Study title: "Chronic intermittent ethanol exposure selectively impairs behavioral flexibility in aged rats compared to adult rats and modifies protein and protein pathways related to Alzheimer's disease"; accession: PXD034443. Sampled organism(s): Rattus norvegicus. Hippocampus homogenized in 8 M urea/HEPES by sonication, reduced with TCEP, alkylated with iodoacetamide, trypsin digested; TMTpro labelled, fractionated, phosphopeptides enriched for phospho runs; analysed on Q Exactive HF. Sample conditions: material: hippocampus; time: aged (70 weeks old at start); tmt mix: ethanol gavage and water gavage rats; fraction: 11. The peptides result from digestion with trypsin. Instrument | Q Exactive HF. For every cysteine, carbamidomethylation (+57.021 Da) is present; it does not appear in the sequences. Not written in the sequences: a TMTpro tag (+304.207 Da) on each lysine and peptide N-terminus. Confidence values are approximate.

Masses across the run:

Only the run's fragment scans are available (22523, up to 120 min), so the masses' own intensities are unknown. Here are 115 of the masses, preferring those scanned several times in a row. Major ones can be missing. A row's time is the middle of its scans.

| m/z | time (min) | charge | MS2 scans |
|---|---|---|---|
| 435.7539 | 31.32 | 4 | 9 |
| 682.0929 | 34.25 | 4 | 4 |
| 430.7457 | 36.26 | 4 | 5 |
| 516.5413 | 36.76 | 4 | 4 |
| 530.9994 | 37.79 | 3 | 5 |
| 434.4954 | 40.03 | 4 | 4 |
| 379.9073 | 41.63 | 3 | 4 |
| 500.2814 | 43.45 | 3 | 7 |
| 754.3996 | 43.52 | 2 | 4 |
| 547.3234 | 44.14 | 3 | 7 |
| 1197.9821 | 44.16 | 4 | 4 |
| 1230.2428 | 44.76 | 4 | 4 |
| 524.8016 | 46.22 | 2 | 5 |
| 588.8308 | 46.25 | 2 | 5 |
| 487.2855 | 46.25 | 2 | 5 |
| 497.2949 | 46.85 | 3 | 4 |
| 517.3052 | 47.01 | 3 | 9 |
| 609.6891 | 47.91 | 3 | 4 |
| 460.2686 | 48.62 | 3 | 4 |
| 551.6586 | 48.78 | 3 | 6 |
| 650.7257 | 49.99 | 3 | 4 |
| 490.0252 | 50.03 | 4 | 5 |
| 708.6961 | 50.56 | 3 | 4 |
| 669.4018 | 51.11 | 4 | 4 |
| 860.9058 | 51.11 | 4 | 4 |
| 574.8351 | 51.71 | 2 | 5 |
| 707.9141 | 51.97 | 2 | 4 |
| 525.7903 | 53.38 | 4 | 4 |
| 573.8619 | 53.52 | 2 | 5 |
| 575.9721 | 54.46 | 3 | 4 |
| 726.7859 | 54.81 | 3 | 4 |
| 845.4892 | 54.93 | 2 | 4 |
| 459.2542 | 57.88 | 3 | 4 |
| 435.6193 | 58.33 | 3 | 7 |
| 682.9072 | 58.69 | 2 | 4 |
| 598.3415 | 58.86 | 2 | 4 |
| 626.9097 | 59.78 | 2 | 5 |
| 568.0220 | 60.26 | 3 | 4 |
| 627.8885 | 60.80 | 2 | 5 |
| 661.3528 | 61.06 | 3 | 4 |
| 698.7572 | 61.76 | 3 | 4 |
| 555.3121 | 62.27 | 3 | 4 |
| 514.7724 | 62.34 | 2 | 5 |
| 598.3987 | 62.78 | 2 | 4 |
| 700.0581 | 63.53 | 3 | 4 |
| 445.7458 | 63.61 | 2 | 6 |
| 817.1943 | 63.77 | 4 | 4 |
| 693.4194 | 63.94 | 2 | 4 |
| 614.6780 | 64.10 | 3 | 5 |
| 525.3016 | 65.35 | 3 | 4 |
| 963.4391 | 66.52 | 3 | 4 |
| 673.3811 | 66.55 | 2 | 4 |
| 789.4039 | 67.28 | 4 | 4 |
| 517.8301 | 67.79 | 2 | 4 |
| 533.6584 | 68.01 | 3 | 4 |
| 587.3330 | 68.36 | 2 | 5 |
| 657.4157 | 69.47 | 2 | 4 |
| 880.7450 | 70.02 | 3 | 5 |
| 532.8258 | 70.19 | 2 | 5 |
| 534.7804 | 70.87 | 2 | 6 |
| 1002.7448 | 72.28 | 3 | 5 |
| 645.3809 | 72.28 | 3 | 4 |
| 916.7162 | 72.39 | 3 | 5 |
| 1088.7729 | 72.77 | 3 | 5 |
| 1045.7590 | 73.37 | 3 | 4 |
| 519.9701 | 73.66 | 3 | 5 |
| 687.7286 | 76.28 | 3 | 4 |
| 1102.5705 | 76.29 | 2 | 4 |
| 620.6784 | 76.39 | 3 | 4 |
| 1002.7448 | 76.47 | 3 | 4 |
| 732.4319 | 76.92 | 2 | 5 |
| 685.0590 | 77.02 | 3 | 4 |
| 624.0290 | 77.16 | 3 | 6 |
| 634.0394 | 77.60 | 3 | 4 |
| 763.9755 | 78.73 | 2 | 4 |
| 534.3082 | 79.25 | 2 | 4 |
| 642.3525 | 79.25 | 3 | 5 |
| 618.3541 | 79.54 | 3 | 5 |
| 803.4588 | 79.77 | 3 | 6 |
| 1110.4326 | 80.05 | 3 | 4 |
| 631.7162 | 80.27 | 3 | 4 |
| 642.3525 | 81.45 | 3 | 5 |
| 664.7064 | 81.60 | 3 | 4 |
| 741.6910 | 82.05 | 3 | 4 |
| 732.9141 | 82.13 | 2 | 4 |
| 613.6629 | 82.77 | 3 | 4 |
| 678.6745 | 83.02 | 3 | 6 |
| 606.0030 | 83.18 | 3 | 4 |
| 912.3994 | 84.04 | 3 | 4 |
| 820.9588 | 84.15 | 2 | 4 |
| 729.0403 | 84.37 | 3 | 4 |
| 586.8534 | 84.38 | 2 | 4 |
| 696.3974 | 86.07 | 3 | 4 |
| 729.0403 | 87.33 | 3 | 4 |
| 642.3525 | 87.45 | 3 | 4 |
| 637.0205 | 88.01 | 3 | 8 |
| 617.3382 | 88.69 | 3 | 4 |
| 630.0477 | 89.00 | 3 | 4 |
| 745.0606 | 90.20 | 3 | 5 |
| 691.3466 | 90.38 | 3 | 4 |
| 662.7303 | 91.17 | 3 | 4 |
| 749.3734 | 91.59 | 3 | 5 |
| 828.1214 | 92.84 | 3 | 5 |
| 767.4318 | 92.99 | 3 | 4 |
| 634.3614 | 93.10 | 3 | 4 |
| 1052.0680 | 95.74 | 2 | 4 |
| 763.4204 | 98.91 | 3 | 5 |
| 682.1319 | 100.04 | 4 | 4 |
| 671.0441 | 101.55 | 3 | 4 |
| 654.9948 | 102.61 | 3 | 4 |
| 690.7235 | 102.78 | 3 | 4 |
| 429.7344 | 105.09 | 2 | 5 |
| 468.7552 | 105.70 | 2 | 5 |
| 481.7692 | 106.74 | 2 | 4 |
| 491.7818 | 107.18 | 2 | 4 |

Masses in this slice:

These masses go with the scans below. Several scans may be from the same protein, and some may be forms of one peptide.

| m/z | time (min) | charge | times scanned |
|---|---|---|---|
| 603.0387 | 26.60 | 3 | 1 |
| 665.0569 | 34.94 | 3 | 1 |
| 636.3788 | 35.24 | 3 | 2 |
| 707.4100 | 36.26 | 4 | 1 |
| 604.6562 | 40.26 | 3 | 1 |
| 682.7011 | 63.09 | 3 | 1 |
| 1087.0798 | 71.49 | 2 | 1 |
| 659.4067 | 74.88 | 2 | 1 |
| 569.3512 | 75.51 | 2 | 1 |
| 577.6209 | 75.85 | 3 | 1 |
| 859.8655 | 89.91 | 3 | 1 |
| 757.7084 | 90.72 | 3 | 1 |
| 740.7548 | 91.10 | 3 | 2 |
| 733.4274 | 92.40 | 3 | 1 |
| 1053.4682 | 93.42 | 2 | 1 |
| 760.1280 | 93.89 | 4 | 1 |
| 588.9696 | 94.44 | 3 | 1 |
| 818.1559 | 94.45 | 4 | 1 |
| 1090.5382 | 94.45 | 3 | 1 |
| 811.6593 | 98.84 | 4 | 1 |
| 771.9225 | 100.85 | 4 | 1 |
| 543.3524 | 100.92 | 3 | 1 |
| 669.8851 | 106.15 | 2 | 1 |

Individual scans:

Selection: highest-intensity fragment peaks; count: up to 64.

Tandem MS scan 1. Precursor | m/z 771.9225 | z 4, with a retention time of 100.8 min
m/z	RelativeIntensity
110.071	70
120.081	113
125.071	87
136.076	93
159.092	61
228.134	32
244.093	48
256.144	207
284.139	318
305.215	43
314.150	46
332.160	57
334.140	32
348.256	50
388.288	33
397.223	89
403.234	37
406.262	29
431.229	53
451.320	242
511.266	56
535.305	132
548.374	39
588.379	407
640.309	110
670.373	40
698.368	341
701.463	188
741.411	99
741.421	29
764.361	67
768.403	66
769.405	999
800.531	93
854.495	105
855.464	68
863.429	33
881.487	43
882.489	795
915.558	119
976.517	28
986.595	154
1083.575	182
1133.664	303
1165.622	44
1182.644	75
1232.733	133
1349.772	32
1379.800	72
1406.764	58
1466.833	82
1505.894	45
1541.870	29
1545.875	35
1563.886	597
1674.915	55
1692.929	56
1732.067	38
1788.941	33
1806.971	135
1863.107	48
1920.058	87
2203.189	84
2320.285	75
Labelled peaks:
  110.071 immonium H
  120.081 immonium F
  136.076 immonium Y
  159.092 immonium W
  228.134 int(LN)
  244.093 int(NE)
  256.144 int(PW-CO)
  284.139 int(PW)
  305.215 intact tag
  314.150 int(PSF-H2O)
  332.160 int(PSF)
  334.140 int(FAD)
  397.223 int(IPW)
  406.262 b1
  431.229 int(PSFV)
  451.320 y1
  511.266 int(PWLN)
  535.305 b2
  588.379 y2
  640.309 int(PWLNE)
  670.373 a3
  698.368 b3
  701.463 y3
  741.411 a4
  769.405 b4
  800.531 y4
  854.495 a5
  882.489 b5
  915.558 y5
  986.595 y6
  1133.664 y7
  1165.622 b7
  1232.733 y8
  1379.800 y9
  1466.833 y10
  1545.875 y11-H2O
  1563.886 y11
  1674.915 y12-H2O
  1692.929 y12
  1806.971 y13
  1920.058 y14
  2203.189 y16
First choice: TEYAIPWLNEPSFVFADVIHK
Reliability: near certain, 99%

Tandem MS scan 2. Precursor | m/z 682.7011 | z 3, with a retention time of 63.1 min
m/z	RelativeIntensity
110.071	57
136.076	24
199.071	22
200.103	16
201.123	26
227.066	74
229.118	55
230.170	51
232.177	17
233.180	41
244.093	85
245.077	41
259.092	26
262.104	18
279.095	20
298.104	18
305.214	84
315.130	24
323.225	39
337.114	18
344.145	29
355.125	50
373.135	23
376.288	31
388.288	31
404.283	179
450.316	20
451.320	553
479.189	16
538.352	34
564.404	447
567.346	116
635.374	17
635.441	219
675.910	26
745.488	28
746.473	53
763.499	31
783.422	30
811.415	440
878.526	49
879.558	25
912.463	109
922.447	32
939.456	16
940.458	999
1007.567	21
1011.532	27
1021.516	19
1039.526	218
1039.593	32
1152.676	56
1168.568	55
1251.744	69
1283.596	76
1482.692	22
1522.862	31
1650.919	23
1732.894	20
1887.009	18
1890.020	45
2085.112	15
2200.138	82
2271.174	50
Labelled peaks:
  136.076 immonium Y
  200.103 int(QA)
  201.123 int(EV-CO)
  227.066 int(DE-H2O)
  229.118 int(EV)
  244.093 int(DQ)
  245.077 int(DE)
  259.092 int(EE)
  279.095 int(YD)
  305.214 intact tag
  315.130 int(DQA)
  344.145 int(VED)
  355.125 int(EDQ-H2O)
  373.135 int(EDQ)
  376.288 a1
  404.283 b1
  451.320 y1
  564.404 y2
  567.346 b2
  635.441 y3
  745.488 y4-H2O
  746.473 y4-NH3
  763.499 y4
  783.422 a4
  811.415 b4
  878.526 y5
  912.463 a5
  922.447 b5-H2O
  940.458 b5
  1007.567 y6
  1011.532 a6
  1021.516 b6-H2O
  1039.526 b6
  1168.568 b7
  1283.596 b8
  1482.692 b10
First choice: VYDEEVEDQALK
Reliability: near certain, 99%

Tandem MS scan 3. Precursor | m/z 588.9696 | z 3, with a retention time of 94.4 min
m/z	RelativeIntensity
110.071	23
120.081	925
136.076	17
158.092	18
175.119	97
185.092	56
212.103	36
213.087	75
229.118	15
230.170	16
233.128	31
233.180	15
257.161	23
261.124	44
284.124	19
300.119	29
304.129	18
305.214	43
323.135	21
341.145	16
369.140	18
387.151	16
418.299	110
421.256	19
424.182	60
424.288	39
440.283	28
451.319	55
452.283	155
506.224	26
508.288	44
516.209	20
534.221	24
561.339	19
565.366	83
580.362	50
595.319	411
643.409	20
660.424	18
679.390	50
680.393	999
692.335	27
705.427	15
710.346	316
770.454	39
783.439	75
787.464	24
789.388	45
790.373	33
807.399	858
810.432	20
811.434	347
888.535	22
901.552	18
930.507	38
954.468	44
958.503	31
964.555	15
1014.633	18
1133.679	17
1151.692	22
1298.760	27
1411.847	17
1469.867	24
Labelled peaks:
  120.081 immonium F
  158.092 y1-NH3
  175.119 y1
  185.092 int(PD-CO)
  213.087 int(PD)
  229.118 int(ID)
  257.161 y2-NH3
  300.119 int(PDS)
  305.214 intact tag
  387.151 int(PDSS)
  421.256 y3
  424.288 a1
  452.283 b1
  508.288 y4
  534.221 int(PDSSF)
  565.366 b2
  595.319 y5
  680.393 b3
  692.335 y6-H2O
  710.346 y6
  783.439 a4
  789.388 y7-H2O
  790.373 y7-NH3
  807.399 y7
  811.434 b4
  930.507 a5
  954.468 y8
  958.503 b5
First choice: FIDMFPDSSFVR
Reliability: near certain, 99%

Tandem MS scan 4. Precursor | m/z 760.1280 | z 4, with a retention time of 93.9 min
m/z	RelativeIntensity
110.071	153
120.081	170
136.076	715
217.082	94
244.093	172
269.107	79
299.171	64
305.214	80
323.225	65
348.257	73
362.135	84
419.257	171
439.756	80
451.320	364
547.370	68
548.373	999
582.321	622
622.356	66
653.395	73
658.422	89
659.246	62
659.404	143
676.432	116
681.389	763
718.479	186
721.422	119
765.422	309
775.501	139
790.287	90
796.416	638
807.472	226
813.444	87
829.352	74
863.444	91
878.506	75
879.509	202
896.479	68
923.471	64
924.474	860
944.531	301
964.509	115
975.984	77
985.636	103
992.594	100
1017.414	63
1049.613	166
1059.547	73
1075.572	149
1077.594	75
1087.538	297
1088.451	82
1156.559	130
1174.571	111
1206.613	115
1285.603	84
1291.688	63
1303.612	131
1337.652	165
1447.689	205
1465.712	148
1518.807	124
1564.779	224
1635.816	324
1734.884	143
Labelled peaks:
  110.071 immonium H
  136.076 immonium Y
  217.082 int(SE)
  244.093 int(DQ)
  269.107 int(MH)
  299.171 int(AVQ)
  305.214 intact tag
  419.257 b1
  451.320 y1
  548.373 y2
  582.321 b2
  653.395 a3
  658.422 y3-H2O
  659.404 y3-NH3
  676.432 y3
  681.389 b3
  796.416 b4
  807.472 y4
  896.479 a5
  923.471 y13-H2O 2+
  924.474 b5
  944.531 y5
  975.984 y14 2+
  1059.547 a6
  1075.572 y6
  1087.538 b6
  1156.559 b7-H2O
  1174.571 b7
  1206.613 y7
  1285.603 b8-H2O
  1303.612 b8
  1337.652 y8
  1465.712 y9
  1564.779 y10
  1635.816 y11
  1734.884 y12
First choice: NYVDQYSEVAVQMMMHMQPK
Reliability: near certain, 99%

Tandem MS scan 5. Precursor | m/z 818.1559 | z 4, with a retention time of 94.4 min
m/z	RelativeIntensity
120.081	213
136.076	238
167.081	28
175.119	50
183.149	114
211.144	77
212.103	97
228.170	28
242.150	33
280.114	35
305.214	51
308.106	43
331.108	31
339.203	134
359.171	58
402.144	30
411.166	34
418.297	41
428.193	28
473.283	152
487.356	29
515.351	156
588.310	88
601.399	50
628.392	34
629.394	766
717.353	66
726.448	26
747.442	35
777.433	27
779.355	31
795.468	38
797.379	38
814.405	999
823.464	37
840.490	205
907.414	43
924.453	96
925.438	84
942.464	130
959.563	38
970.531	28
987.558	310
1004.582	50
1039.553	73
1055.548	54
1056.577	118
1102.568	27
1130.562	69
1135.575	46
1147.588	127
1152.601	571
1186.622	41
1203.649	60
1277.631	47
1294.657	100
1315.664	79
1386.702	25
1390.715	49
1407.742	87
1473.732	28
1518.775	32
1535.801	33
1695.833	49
Labelled peaks:
  120.081 immonium F
  136.076 immonium Y
  175.119 y1
  183.149 int(PL-CO)
  211.144 int(PL)
  212.103 int(NP)
  242.150 int(LQ)
  305.214 intact tag
  308.106 int(FC)
  339.203 int(PLQ)
  359.171 int(PNF)
  473.283 y4
  487.356 a2
  515.351 b2
  588.310 y5
  601.399 a3
  629.394 b3
  717.353 y6
  726.448 b4
  779.355 int(PNFCFL)
  797.379 y7-NH3
  814.405 y7
  823.464 b5-NH3
  840.490 b5
  924.453 y8-H2O
  925.438 y8-NH3
  942.464 y8
  959.563 a6
  970.531 b6-NH3
  987.558 b6
  1055.548 y9
  1130.562 b7-NH3
  1135.575 y10-NH3
  1147.588 b7
  1152.601 y10
  1277.631 b8-NH3
  1294.657 b8
  1315.664 y11
  1386.702 y12
  1390.715 b9-NH3
  1407.742 b9
  1473.732 y13
  1518.775 b10-NH3
  1535.801 b10
  1695.833 b11
First choice: PLNPNFCFLQCTSAYPLQPEDANLR
Reliability: near certain, 98%

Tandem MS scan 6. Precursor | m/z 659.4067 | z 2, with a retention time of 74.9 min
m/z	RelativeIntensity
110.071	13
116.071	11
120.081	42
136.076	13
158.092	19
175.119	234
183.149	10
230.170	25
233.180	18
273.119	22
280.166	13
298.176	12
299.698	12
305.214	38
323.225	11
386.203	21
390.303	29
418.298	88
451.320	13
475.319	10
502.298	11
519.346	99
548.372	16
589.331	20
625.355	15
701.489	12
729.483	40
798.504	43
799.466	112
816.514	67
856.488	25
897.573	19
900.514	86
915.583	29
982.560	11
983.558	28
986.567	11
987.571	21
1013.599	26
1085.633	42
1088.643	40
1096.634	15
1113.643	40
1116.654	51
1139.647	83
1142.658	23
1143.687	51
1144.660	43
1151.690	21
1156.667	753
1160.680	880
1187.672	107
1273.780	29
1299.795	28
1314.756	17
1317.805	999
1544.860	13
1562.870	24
Labelled peaks:
  158.092 y1-NH3
  175.119 y1
  273.119 y2-NH3
  280.166 int(PIS-H2O)
  298.176 int(PIS)
  305.214 intact tag
  386.203 y3-NH3
  390.303 a1
  418.298 b1
  502.298 y4
  519.346 b2
  589.331 y5
  625.355 int(PISVLD)
  701.489 a4
  729.483 b4
  798.504 b5-H2O
  799.466 y7
  816.514 b5
  897.573 b6-H2O
  900.514 y8
  915.583 b6
  1143.687 b8
  1317.805 prec
First choice: LTPISVLDR
Reliability: near certain, 99%

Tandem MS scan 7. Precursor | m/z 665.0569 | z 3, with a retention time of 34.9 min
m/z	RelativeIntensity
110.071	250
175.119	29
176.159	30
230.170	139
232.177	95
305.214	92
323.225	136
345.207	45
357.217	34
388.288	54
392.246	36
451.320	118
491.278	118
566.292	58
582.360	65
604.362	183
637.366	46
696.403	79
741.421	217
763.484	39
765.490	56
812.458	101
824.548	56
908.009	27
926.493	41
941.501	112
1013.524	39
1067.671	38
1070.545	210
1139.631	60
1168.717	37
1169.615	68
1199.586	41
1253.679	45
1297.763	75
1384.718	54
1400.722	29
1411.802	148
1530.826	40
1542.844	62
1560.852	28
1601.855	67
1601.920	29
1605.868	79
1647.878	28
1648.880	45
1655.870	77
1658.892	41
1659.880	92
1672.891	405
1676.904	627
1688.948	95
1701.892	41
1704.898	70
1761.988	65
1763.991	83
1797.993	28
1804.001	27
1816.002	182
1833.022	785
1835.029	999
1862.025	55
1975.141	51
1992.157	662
Labelled peaks:
  305.214 intact tag
  392.246 b1
  451.320 y1
  582.360 y2
  696.403 y3
  824.548 b2
  926.493 y5
  1013.524 y6
  1067.671 b5
  1070.545 y7
  1168.717 b6
  1169.615 y8
  1297.763 b7
  1411.802 b8
  1542.844 b9
  1601.920 y9
First choice: SKVGSTENMK
Reliability: very likely, 90%

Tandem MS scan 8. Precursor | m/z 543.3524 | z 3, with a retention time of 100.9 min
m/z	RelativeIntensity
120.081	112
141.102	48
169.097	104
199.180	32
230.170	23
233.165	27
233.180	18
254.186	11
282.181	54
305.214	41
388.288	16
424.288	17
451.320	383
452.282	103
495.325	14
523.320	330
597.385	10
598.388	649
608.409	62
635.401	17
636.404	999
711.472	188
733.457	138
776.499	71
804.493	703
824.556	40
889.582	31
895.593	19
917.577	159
Labelled peaks:
  120.081 immonium F
  141.102 int(PA-CO)
  169.097 int(PA)
  282.181 int(ALP)
  305.214 intact tag
  424.288 a1
  451.320 y1
  452.282 b1
  495.325 a2
  523.320 b2
  598.388 y2
  608.409 a3
  636.404 b3
  711.472 y3
  733.457 b4
  776.499 a5
  804.493 b5
  824.556 y4
  889.582 a6
  895.593 y5
  917.577 b6
First choice: FALPALLFK
Reliability: near certain, 99%

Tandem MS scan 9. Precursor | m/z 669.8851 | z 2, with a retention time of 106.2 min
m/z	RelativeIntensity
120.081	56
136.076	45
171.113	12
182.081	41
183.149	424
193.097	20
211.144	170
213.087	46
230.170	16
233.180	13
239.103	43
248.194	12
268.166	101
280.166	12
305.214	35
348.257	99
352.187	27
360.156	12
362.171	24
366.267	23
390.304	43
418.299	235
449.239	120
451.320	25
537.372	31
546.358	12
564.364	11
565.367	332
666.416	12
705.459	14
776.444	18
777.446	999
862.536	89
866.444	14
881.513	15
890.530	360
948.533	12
Labelled peaks:
  120.081 immonium F
  136.076 immonium Y
  171.113 int(IG)
  182.081 y1
  183.149 int(IP-CO)
  211.144 int(IP)
  213.087 int(PD)
  239.103 y2
  268.166 int(PIG)
  305.214 intact tag
  352.187 y3
  360.156 int(FPD)
  390.304 a1
  418.299 b1
  449.239 y4
  537.372 a2
  565.367 b2
  777.446 b4
  862.536 a5
  890.530 b5
First choice: LFPDIPIGY
Reliability: near certain, 99%

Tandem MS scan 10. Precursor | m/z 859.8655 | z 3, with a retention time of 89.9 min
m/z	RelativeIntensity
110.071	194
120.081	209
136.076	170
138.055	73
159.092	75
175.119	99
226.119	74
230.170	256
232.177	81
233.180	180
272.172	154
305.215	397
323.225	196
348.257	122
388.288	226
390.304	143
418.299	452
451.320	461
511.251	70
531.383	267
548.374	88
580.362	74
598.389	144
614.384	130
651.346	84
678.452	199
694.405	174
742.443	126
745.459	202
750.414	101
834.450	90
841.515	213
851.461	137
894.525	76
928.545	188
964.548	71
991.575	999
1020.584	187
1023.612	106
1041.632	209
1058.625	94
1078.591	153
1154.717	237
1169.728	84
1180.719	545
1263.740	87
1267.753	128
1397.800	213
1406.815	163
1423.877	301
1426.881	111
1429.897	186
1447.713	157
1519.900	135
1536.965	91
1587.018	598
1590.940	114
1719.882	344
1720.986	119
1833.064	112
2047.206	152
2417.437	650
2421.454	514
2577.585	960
Labelled peaks:
  120.081 immonium F
  136.076 immonium Y
  305.215 intact tag
  390.304 a1
  418.299 b1
  451.320 y1
  531.383 b2
  580.362 y2
  678.452 b3
  694.405 y3
  841.515 b4
  894.525 y5
  928.545 b5
  991.575 y6
  1023.612 b6-H2O
  1041.632 b6
  1154.717 b7
  1423.877 y7
  1536.965 y8
  1587.018 b8
  2047.206 y12
  2577.585 prec
First choice: IIFYSLIKPSINEK
Reliability: near certain, 99%
Looks chimeric with: AGSLKDPEIAELFFK (3+), giving y2 598.389, y3 745.459, y6 1058.625, b6 1180.719, y9 1397.800, b8 1406.815, b9 1519.900, b10 1590.940, b12 1833.064

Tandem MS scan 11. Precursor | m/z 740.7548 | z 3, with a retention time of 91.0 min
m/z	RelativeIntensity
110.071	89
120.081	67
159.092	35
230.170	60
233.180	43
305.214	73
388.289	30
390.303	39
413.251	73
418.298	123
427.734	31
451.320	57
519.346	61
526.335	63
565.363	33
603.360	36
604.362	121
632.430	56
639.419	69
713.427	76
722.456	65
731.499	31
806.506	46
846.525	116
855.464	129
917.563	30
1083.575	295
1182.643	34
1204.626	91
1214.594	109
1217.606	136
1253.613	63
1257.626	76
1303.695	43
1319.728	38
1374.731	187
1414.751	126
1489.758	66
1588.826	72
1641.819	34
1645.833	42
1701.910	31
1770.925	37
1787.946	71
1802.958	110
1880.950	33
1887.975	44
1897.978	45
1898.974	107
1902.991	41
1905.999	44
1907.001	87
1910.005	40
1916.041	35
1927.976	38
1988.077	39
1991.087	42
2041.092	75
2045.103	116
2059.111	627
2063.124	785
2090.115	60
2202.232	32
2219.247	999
Labelled peaks:
  120.081 immonium F
  305.214 intact tag
  390.303 a1
  418.298 b1
  451.320 y1
  519.346 b2
  565.363 y2
  632.430 b3
  731.499 b4
  806.506 y4
  846.525 b5
  917.563 b6
  1204.626 y8
  1303.695 y9
  1374.731 y10
  1414.751 b11
  1489.758 y11
  1588.826 y12
  1701.910 y13
  1802.958 y14
First choice: LTIVDAVGFGDQINK plus a sodium ion in place of a proton (+21.982 Da), site not determined
Reliability: very likely, 90%

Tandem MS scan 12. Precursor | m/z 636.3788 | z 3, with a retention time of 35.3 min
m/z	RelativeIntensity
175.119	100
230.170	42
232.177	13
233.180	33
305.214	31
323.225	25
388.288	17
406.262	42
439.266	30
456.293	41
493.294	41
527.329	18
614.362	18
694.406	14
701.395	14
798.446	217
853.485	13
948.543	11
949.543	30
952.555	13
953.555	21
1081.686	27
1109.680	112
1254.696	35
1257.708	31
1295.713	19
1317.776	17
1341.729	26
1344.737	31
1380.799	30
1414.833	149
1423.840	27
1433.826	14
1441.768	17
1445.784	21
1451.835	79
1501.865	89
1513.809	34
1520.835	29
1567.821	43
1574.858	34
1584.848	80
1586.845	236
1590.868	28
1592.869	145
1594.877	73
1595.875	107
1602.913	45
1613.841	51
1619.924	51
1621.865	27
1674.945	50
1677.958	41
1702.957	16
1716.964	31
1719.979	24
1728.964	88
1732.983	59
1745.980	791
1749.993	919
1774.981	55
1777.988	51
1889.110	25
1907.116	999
Labelled peaks:
  175.119 y1
  305.214 intact tag
  406.262 b1
  439.266 y4-NH3
  456.293 y4
  493.294 b2
  527.329 y5
  614.362 y6
  701.395 y7
  798.446 y8
  1081.686 a5
  1109.680 b5
  1317.776 y10
  1380.799 b8
  1414.833 y11
  1423.840 a9
  1433.826 b9-H2O
  1451.835 b9
  1501.865 y12
  1619.924 b11
  1907.116 prec
First choice: TSPSKPSSAPALR
Reliability: near certain, 99%

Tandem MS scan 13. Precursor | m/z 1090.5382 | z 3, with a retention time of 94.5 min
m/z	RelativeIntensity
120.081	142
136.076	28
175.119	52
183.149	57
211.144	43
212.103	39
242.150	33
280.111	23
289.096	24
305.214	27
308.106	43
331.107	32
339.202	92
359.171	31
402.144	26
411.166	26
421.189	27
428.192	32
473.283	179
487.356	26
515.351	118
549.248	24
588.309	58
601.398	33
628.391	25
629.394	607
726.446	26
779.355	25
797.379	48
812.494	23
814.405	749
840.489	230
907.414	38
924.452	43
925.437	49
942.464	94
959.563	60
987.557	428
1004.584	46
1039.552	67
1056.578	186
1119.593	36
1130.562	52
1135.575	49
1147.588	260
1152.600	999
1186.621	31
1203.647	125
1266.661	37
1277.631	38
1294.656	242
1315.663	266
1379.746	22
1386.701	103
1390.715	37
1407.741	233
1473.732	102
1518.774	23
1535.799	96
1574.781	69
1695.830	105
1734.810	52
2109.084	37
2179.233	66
Same neutral mass as scan 5, in a different charge state and at about the same time. Shared peaks include scan 5's y4, y5, y7, y8, y10, y11, y12 and y13.
Labelled peaks:
  120.081 immonium F
  136.076 immonium Y
  175.119 y1
  183.149 int(PL-CO)
  211.144 int(PL)
  212.103 int(NP)
  242.150 int(LQ)
  280.111 int(FC-CO)
  289.096 int(QC)
  305.214 intact tag
  308.106 int(FC)
  339.202 int(PLQ)
  359.171 int(PNF)
  421.189 int(CFL)
  473.283 y4
  487.356 a2
  515.351 b2
  549.248 int(CFLQ)
  588.309 y5
  601.398 a3
  629.394 b3
  726.446 b4
  779.355 int(PNFCFL)
  797.379 y7-NH3
  812.494 a5
  814.405 y7
  840.489 b5
  924.452 y8-H2O
  925.437 y8-NH3
  942.464 y8
  959.563 a6
  987.557 b6
  1119.593 a7
  1130.562 b7-NH3
  1135.575 y10-NH3
  1147.588 b7
  1152.600 y10
  1266.661 a8
  1277.631 b8-NH3
  1294.656 b8
  1315.663 y11
  1379.746 a9
  1386.701 y12
  1390.715 b9-NH3
  1407.741 b9
  1473.732 y13
  1518.774 b10-NH3
  1535.799 b10
  1574.781 y14
  1695.830 b11
  1734.810 y15
First choice: PLNPNFCFLQCTSAYPLQPEDANLR
Reliability: near certain, 99%

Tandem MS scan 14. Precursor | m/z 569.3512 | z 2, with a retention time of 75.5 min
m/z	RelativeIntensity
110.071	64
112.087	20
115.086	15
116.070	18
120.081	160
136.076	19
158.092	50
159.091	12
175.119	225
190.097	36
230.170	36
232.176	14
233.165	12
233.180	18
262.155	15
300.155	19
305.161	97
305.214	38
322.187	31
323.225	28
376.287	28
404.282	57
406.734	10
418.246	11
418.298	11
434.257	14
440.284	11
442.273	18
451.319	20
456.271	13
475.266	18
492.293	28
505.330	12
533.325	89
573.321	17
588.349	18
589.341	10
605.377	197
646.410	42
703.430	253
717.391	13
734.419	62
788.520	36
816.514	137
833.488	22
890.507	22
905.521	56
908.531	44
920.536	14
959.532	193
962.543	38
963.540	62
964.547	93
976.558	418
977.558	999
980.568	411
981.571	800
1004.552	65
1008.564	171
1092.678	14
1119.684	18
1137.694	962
Labelled peaks:
  112.087 immonium R-NH3
  120.081 immonium F
  158.092 y1-NH3
  175.119 y1
  300.155 int(ELG)
  305.161 y2-NH3
  305.214 intact tag
  322.187 y2
  376.287 a1
  404.282 b1
  418.246 y3-NH3
  475.266 y4-NH3
  492.293 y4
  505.330 a2
  533.325 b2
  588.349 y5-NH3
  605.377 y5
  646.410 b3
  703.430 b4
  717.391 y6-NH3
  734.419 y6
  788.520 a5
  816.514 b5
  1137.694 prec
First choice: VELGLFR
Reliability: near certain, 99%

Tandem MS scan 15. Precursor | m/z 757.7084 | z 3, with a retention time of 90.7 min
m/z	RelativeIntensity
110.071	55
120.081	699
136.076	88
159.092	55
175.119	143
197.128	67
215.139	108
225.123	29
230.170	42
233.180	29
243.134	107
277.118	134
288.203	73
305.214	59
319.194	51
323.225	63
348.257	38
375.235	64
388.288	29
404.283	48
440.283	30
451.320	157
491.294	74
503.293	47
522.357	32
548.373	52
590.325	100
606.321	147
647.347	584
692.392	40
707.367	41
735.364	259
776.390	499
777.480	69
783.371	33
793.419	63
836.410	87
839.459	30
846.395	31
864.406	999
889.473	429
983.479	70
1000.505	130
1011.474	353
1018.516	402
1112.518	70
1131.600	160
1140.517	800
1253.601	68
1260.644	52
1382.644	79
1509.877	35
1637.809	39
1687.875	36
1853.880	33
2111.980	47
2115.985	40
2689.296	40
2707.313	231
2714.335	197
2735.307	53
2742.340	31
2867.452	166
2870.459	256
Labelled peaks:
  120.081 immonium F
  159.092 immonium W
  175.119 y1
  215.139 int(EI-CO)
  225.123 int(EI-H2O)
  243.134 int(EI)
  277.118 int(EF)
  288.203 y2
  305.214 intact tag
  375.235 y3
  491.294 b1
  503.293 y4
  590.325 y5
  606.321 b2
  647.347 y6
  707.367 a3
  735.364 b3
  776.390 y7
  836.410 a4
  846.395 b4-H2O
  864.406 b4
  889.473 y8
  983.479 a5
  1000.505 y9-H2O
  1011.474 b5
  1018.516 y9
  1112.518 a6
  1131.600 y10
  1140.517 b6
  1253.601 b7
  1260.644 y11
  1382.644 b8
First choice: WDEEFEIELEGSQSLR
Reliability: near certain, 99%

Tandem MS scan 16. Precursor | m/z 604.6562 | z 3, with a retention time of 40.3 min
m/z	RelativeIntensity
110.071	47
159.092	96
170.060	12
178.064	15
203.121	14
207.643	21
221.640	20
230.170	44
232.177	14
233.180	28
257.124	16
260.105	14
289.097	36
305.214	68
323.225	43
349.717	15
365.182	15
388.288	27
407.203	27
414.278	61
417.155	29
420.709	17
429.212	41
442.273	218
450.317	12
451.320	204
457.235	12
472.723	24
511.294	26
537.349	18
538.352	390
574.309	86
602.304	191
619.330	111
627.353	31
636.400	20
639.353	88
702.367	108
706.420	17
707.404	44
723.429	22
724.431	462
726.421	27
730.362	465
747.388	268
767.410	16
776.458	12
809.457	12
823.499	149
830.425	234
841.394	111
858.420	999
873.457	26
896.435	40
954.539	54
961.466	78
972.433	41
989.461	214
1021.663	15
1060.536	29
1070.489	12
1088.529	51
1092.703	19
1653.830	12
Labelled peaks:
  110.071 immonium H
  159.092 immonium W
  221.640 b1 2+
  257.124 int(QQ)
  260.105 int(QM)
  289.097 int(CQ)
  305.214 intact tag
  414.278 a1
  417.155 int(CQQ)
  420.709 b4-H2O 2+
  442.273 b1
  451.320 y1
  538.352 y2
  574.309 a2
  602.304 b2
  702.367 a3
  706.420 y3-H2O
  707.404 y3-NH3
  724.431 y3
  730.362 b3
  823.499 y4
  830.425 a4
  841.394 b4-NH3
  858.420 b4
  954.539 y5
  961.466 a5
  972.433 b5-NH3
  989.461 b5
  1060.536 a6
  1088.529 b6
First choice: HCQQMVWSK
Reliability: near certain, 99%

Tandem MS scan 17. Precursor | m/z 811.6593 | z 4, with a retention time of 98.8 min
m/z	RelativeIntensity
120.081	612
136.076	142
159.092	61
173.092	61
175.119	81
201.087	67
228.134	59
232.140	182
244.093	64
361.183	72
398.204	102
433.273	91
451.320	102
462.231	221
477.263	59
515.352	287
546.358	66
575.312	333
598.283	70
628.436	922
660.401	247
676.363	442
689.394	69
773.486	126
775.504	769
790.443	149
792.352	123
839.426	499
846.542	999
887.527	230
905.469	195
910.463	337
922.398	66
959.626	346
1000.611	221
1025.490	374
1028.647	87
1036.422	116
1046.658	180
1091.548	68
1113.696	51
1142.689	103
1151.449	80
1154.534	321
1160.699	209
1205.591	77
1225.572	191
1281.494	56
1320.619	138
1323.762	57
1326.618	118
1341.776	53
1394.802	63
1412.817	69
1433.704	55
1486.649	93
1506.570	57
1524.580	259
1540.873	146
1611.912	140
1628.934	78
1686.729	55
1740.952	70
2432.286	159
Labelled peaks:
  120.081 immonium F
  136.076 immonium Y
  173.092 int(TA)
  175.119 y1
  201.087 int(AE)
  232.140 y2
  361.183 y3
  398.204 int(PTAQ)
  462.231 y4
  515.352 b2
  575.312 y5
  598.283 int(PTAQAE)
  628.436 b3
  676.363 y6
  775.504 b4
  839.426 y7
  846.542 b5
  910.463 y8
  959.626 b6
  1025.490 y9
  1028.647 b7-H2O
  1046.658 b7
  1142.689 b8-H2O
  1154.534 y10
  1160.699 b8
  1225.572 y11
  1326.618 y12
  1341.776 b10-NH3
  1412.817 b11-NH3
  1486.649 y13
  1540.873 b12-NH3
  1611.912 b13-NH3
  1628.934 b13
  1686.729 y15
  1740.952 b14-NH3
First choice: PIIFALSNPTAQAECTAEDAYTLTEGR
Reliability: near certain, 99%

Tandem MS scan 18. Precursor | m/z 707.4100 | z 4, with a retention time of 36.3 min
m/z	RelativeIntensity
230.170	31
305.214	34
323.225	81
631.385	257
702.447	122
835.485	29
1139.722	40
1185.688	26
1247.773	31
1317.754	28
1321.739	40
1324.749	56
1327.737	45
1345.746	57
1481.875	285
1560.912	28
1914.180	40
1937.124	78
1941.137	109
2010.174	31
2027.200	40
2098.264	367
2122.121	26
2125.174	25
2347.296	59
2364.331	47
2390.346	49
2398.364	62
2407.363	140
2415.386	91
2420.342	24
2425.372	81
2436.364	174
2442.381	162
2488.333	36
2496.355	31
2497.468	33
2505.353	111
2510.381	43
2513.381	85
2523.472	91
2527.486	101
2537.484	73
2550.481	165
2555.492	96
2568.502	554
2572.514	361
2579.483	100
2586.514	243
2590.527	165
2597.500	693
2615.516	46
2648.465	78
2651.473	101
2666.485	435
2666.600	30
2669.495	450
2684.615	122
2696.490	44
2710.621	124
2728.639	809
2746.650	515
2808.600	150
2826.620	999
Labelled peaks:
  305.214 intact tag
  631.385 b3-H3PO4
  702.447 y4
  1139.722 y8
  1247.773 b6-H3PO4
  1317.754 a6
  1327.737 b6-H2O
  1345.746 b6
  1481.875 y12
  1914.180 y13
  2027.200 b14-H3PO4
  2098.264 y15
  2125.174 b14
  2826.620 prec
First choice: RTS[Phospho]PSKPSSAPALRPGPK
Reliability: likely, 70%
Other possibilities: RT[Phospho]SPSKPSSAPALRPGPK, long shot, 5%; another sequence or form, long shot, 25%
Localization is not certain.

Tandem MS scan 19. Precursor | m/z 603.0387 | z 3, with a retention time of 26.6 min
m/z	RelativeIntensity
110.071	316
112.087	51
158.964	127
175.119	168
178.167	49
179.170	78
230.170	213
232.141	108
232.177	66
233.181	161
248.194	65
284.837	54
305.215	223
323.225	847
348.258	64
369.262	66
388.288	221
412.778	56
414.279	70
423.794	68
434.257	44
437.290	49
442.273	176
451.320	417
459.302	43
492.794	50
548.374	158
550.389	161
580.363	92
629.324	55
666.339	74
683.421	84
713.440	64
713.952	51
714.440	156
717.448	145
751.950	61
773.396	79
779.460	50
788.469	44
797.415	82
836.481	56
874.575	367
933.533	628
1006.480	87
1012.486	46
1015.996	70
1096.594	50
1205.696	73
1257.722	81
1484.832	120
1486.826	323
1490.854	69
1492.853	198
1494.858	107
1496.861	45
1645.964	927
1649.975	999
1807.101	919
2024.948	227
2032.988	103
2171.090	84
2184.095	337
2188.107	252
Labelled peaks:
  110.071 immonium H
  305.215 intact tag
  414.279 a1
  442.273 b1
  451.320 y1
  550.389 y2
  683.421 y8 2+
  779.460 y5
  836.481 y6
  874.575 b2
  933.533 y7
  1257.722 b7
  1807.101 prec
First choice: HKPGGGDVK
Reliability: near certain, 99%

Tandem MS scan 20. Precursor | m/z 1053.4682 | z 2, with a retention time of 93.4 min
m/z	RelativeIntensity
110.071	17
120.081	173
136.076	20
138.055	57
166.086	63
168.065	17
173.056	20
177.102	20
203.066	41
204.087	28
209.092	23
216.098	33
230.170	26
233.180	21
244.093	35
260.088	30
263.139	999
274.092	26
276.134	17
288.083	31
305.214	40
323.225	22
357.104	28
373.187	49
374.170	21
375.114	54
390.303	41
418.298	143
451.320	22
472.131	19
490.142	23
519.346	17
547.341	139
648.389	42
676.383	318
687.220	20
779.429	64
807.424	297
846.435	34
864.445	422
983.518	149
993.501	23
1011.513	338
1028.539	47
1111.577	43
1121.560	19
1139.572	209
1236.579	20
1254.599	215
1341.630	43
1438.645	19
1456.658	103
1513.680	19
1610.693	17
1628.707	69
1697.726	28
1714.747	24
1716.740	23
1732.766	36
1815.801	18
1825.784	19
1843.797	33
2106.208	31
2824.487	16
Labelled peaks:
  120.081 immonium F
  166.086 y1
  173.056 int(DG)
  203.066 int(DS)
  216.098 int(SQ)
  244.093 int(QD)
  260.088 int(SDG)
  263.139 y2
  276.134 int(FQ)
  288.083 int(DGD)
  305.214 intact tag
  373.187 y3-H2O
  374.170 y3-NH3
  375.114 int(DSDG)
  390.303 a1
  418.298 b1
  519.346 a2
  547.341 b2
  648.389 a3
  676.383 b3
  779.429 a4
  807.424 b4
  846.435 b5-H2O
  864.445 b5
  983.518 a6
  993.501 b6-H2O
  1011.513 b6
  1111.577 a7
  1121.560 b7-H2O
  1139.572 b7
  1236.579 b8-H2O
  1254.599 b8
  1341.630 b9
  1438.645 b10-H2O
  1456.658 b10
  1513.680 b11
  1610.693 b12-H2O
  1628.707 b12
  1697.726 b13-H2O
  1815.801 a14
  1825.784 b14-H2O
  1843.797 b14
First choice: LEEMGFQDSDGDSQPF
Reliability: near certain, 99%

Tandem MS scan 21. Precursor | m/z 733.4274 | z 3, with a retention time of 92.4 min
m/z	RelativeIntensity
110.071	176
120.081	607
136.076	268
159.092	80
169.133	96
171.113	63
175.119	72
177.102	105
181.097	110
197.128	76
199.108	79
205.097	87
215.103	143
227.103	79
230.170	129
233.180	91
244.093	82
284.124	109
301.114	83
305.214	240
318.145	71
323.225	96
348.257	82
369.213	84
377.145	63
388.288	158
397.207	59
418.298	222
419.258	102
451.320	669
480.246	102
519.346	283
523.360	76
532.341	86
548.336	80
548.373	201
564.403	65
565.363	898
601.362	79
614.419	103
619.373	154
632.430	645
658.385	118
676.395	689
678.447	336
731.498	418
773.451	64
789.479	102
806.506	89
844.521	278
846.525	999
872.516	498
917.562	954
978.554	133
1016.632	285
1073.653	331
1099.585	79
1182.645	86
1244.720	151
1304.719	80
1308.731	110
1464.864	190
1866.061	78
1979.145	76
Compared with scan 11, this peptide measures about 21.98 Da lighter. Recurring here: scan 11's b2, b3, b4, b5, b6, y1, y2 and y4. Shifted by that mass: that scan's y8 to 1182.645.
Labelled peaks:
  120.081 immonium F
  171.113 int(AV)
  177.102 int(GF-CO)
  205.097 int(GF)
  215.103 int(VD)
  244.093 int(DQ)
  301.114 int(GDQ)
  305.214 intact tag
  377.145 int(GFGD)
  418.298 b1
  451.320 y1
  519.346 b2
  548.336 y2-NH3
  565.363 y2
  614.419 b3-H2O
  632.430 b3
  678.447 y3
  731.498 b4
  789.479 y4-NH3
  806.506 y4
  846.525 b5
  917.562 b6
  978.554 y6
  1016.632 b7
  1073.653 b8
  1182.645 y8
First choice: LTIVDAVGFGDQINK
Reliability: near certain, 99%

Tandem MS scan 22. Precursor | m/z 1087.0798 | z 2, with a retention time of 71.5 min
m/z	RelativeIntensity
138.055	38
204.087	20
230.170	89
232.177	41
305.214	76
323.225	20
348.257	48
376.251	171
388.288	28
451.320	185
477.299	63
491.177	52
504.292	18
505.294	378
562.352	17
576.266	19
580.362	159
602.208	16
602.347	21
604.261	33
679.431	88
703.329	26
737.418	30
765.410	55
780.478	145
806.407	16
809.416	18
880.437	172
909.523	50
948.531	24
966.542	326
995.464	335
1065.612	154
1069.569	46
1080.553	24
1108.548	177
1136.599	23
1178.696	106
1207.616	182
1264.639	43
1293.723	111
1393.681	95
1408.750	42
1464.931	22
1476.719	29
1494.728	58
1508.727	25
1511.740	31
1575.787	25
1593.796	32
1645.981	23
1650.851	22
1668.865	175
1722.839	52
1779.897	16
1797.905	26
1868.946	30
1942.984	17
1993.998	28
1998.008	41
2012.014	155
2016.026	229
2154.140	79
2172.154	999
Labelled peaks:
  305.214 intact tag
  348.257 a1
  376.251 b1
  451.320 y1
  477.299 a2
  491.177 int(PYDD)
  505.294 b2
  562.352 y2-H2O
  580.362 y2
  602.347 b3
  604.261 int(PYDDI)
  679.431 y3
  703.329 int(PYDDIV)
  737.418 a4
  765.410 b4
  780.478 y4
  880.437 b5
  909.523 y5
  948.531 y6-H2O
  966.542 y6
  995.464 b6
  1065.612 y7
  1080.553 a7
  1108.548 b7
  1178.696 y8
  1207.616 b8
  1264.639 b9
  1293.723 y9
  1393.681 b10
  1408.750 y10
  1476.719 b11-H2O
  1494.728 b11
  1575.787 b12-H2O
  1593.796 b12
  1650.851 y12-H2O
  1668.865 y12
  1722.839 b13
  1779.897 y13-H2O
  1797.905 y13
First choice: AEPYDDIVGETVEK
Reliability: near certain, 99%

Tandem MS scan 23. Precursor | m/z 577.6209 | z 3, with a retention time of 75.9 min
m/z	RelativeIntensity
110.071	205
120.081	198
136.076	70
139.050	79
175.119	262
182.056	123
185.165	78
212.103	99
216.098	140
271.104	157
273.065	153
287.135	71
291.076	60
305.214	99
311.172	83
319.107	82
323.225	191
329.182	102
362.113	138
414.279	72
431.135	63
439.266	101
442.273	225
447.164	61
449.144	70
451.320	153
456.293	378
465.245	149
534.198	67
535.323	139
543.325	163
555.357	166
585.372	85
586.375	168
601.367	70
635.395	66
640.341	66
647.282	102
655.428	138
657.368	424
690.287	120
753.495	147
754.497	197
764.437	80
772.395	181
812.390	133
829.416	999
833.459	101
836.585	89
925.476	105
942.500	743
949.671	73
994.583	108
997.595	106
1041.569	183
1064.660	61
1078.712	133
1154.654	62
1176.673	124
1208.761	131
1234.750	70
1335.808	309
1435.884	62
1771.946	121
Labelled peaks: no ion series assigned
First choice: not identified

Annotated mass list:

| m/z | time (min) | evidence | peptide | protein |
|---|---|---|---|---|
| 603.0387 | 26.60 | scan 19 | HKPGGGDVK | Map4 |
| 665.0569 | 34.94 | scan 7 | SKVGSTENMK | Map4 |
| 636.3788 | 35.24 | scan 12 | TSPSKPSSAPALR | Map4 |
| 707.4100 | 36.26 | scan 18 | RTS[Phospho]PSKPSSAPALRPGPK (uncertain) | Map4, if the peptide is right |
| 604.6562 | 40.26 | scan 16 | HCQQMVWSK | Psap |
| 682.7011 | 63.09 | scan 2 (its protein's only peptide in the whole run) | VYDEEVEDQALK | Washc2 (rests on one peptide) |
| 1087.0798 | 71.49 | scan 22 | AEPYDDIVGETVEK | Map4 |
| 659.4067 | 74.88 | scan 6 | LTPISVLDR | Supv3l1 |
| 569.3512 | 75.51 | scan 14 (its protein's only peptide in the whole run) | VELGLFR | Gdpgp1 (rests on one peptide) |
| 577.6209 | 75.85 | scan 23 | unknown | - |
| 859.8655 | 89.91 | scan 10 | IIFYSLIKPSINEK | Supv3l1 |
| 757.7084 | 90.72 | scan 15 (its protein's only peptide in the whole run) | WDEEFEIELEGSQSLR | Abr (rests on one peptide) |
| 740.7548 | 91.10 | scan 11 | LTIVDAVGFGDQINK + a sodium ion in place of a proton (+21.982 Da) (site open) | Septin8 |
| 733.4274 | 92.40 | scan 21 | LTIVDAVGFGDQINK | Septin8 |
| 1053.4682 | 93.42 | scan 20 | LEEMGFQDSDGDSQPF | Septin8 |
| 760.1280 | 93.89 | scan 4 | NYVDQYSEVAVQMMMHMQPK | Psap |
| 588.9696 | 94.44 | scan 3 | FIDMFPDSSFVR | Supv3l1 |
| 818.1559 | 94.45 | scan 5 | PLNPNFCFLQCTSAYPLQPEDANLR | Nans |
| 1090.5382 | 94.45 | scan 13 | PLNPNFCFLQCTSAYPLQPEDANLR | Nans |
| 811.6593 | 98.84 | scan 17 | PIIFALSNPTAQAECTAEDAYTLTEGR | Me2 |
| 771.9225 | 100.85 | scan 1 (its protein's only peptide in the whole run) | TEYAIPWLNEPSFVFADVIHK | Sema4d (rests on one peptide) |
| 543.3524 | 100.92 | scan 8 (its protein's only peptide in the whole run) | FALPALLFK | Gpr155 (rests on one peptide) |
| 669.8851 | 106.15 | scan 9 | LFPDIPIGY | Nans |

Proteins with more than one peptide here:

- Scans 3, 6 and 10: 3 peptides of ATP-dependent RNA helicase SUPV3L1, mitochondrial (Supv3l1, Q5EBA1). These scans cover residues 348-356, 438-451 and 645-656 of its 776 residues.
- Scans 4 and 16: 2 peptides of Prosaposin (Psap, P10960). These scans cover residues 47-55 and 242-261 of its 554 residues.
- Scans 5, 9 and 13: 2 peptides of N-acetylneuraminate-9-phosphate synthase (Nans, A0A8I6GKW3). These scans cover residues 174-198 and 206-214 of its 363 residues.
- Scans 7, 12, 19 and 22: 4 peptides of Microtubule-associated protein 4 (Map4, Q5M7W5). These scans cover residues 31-44, 760-772, 911-920 and 952-960 of its 1057 residues. Scan 18 may belong here too.
- Scans 11, 20 and 21: 2 peptides of Septin-8 (Septin8, B0BNF1). These scans cover residues 99-113 and 305-320 of its 442 residues.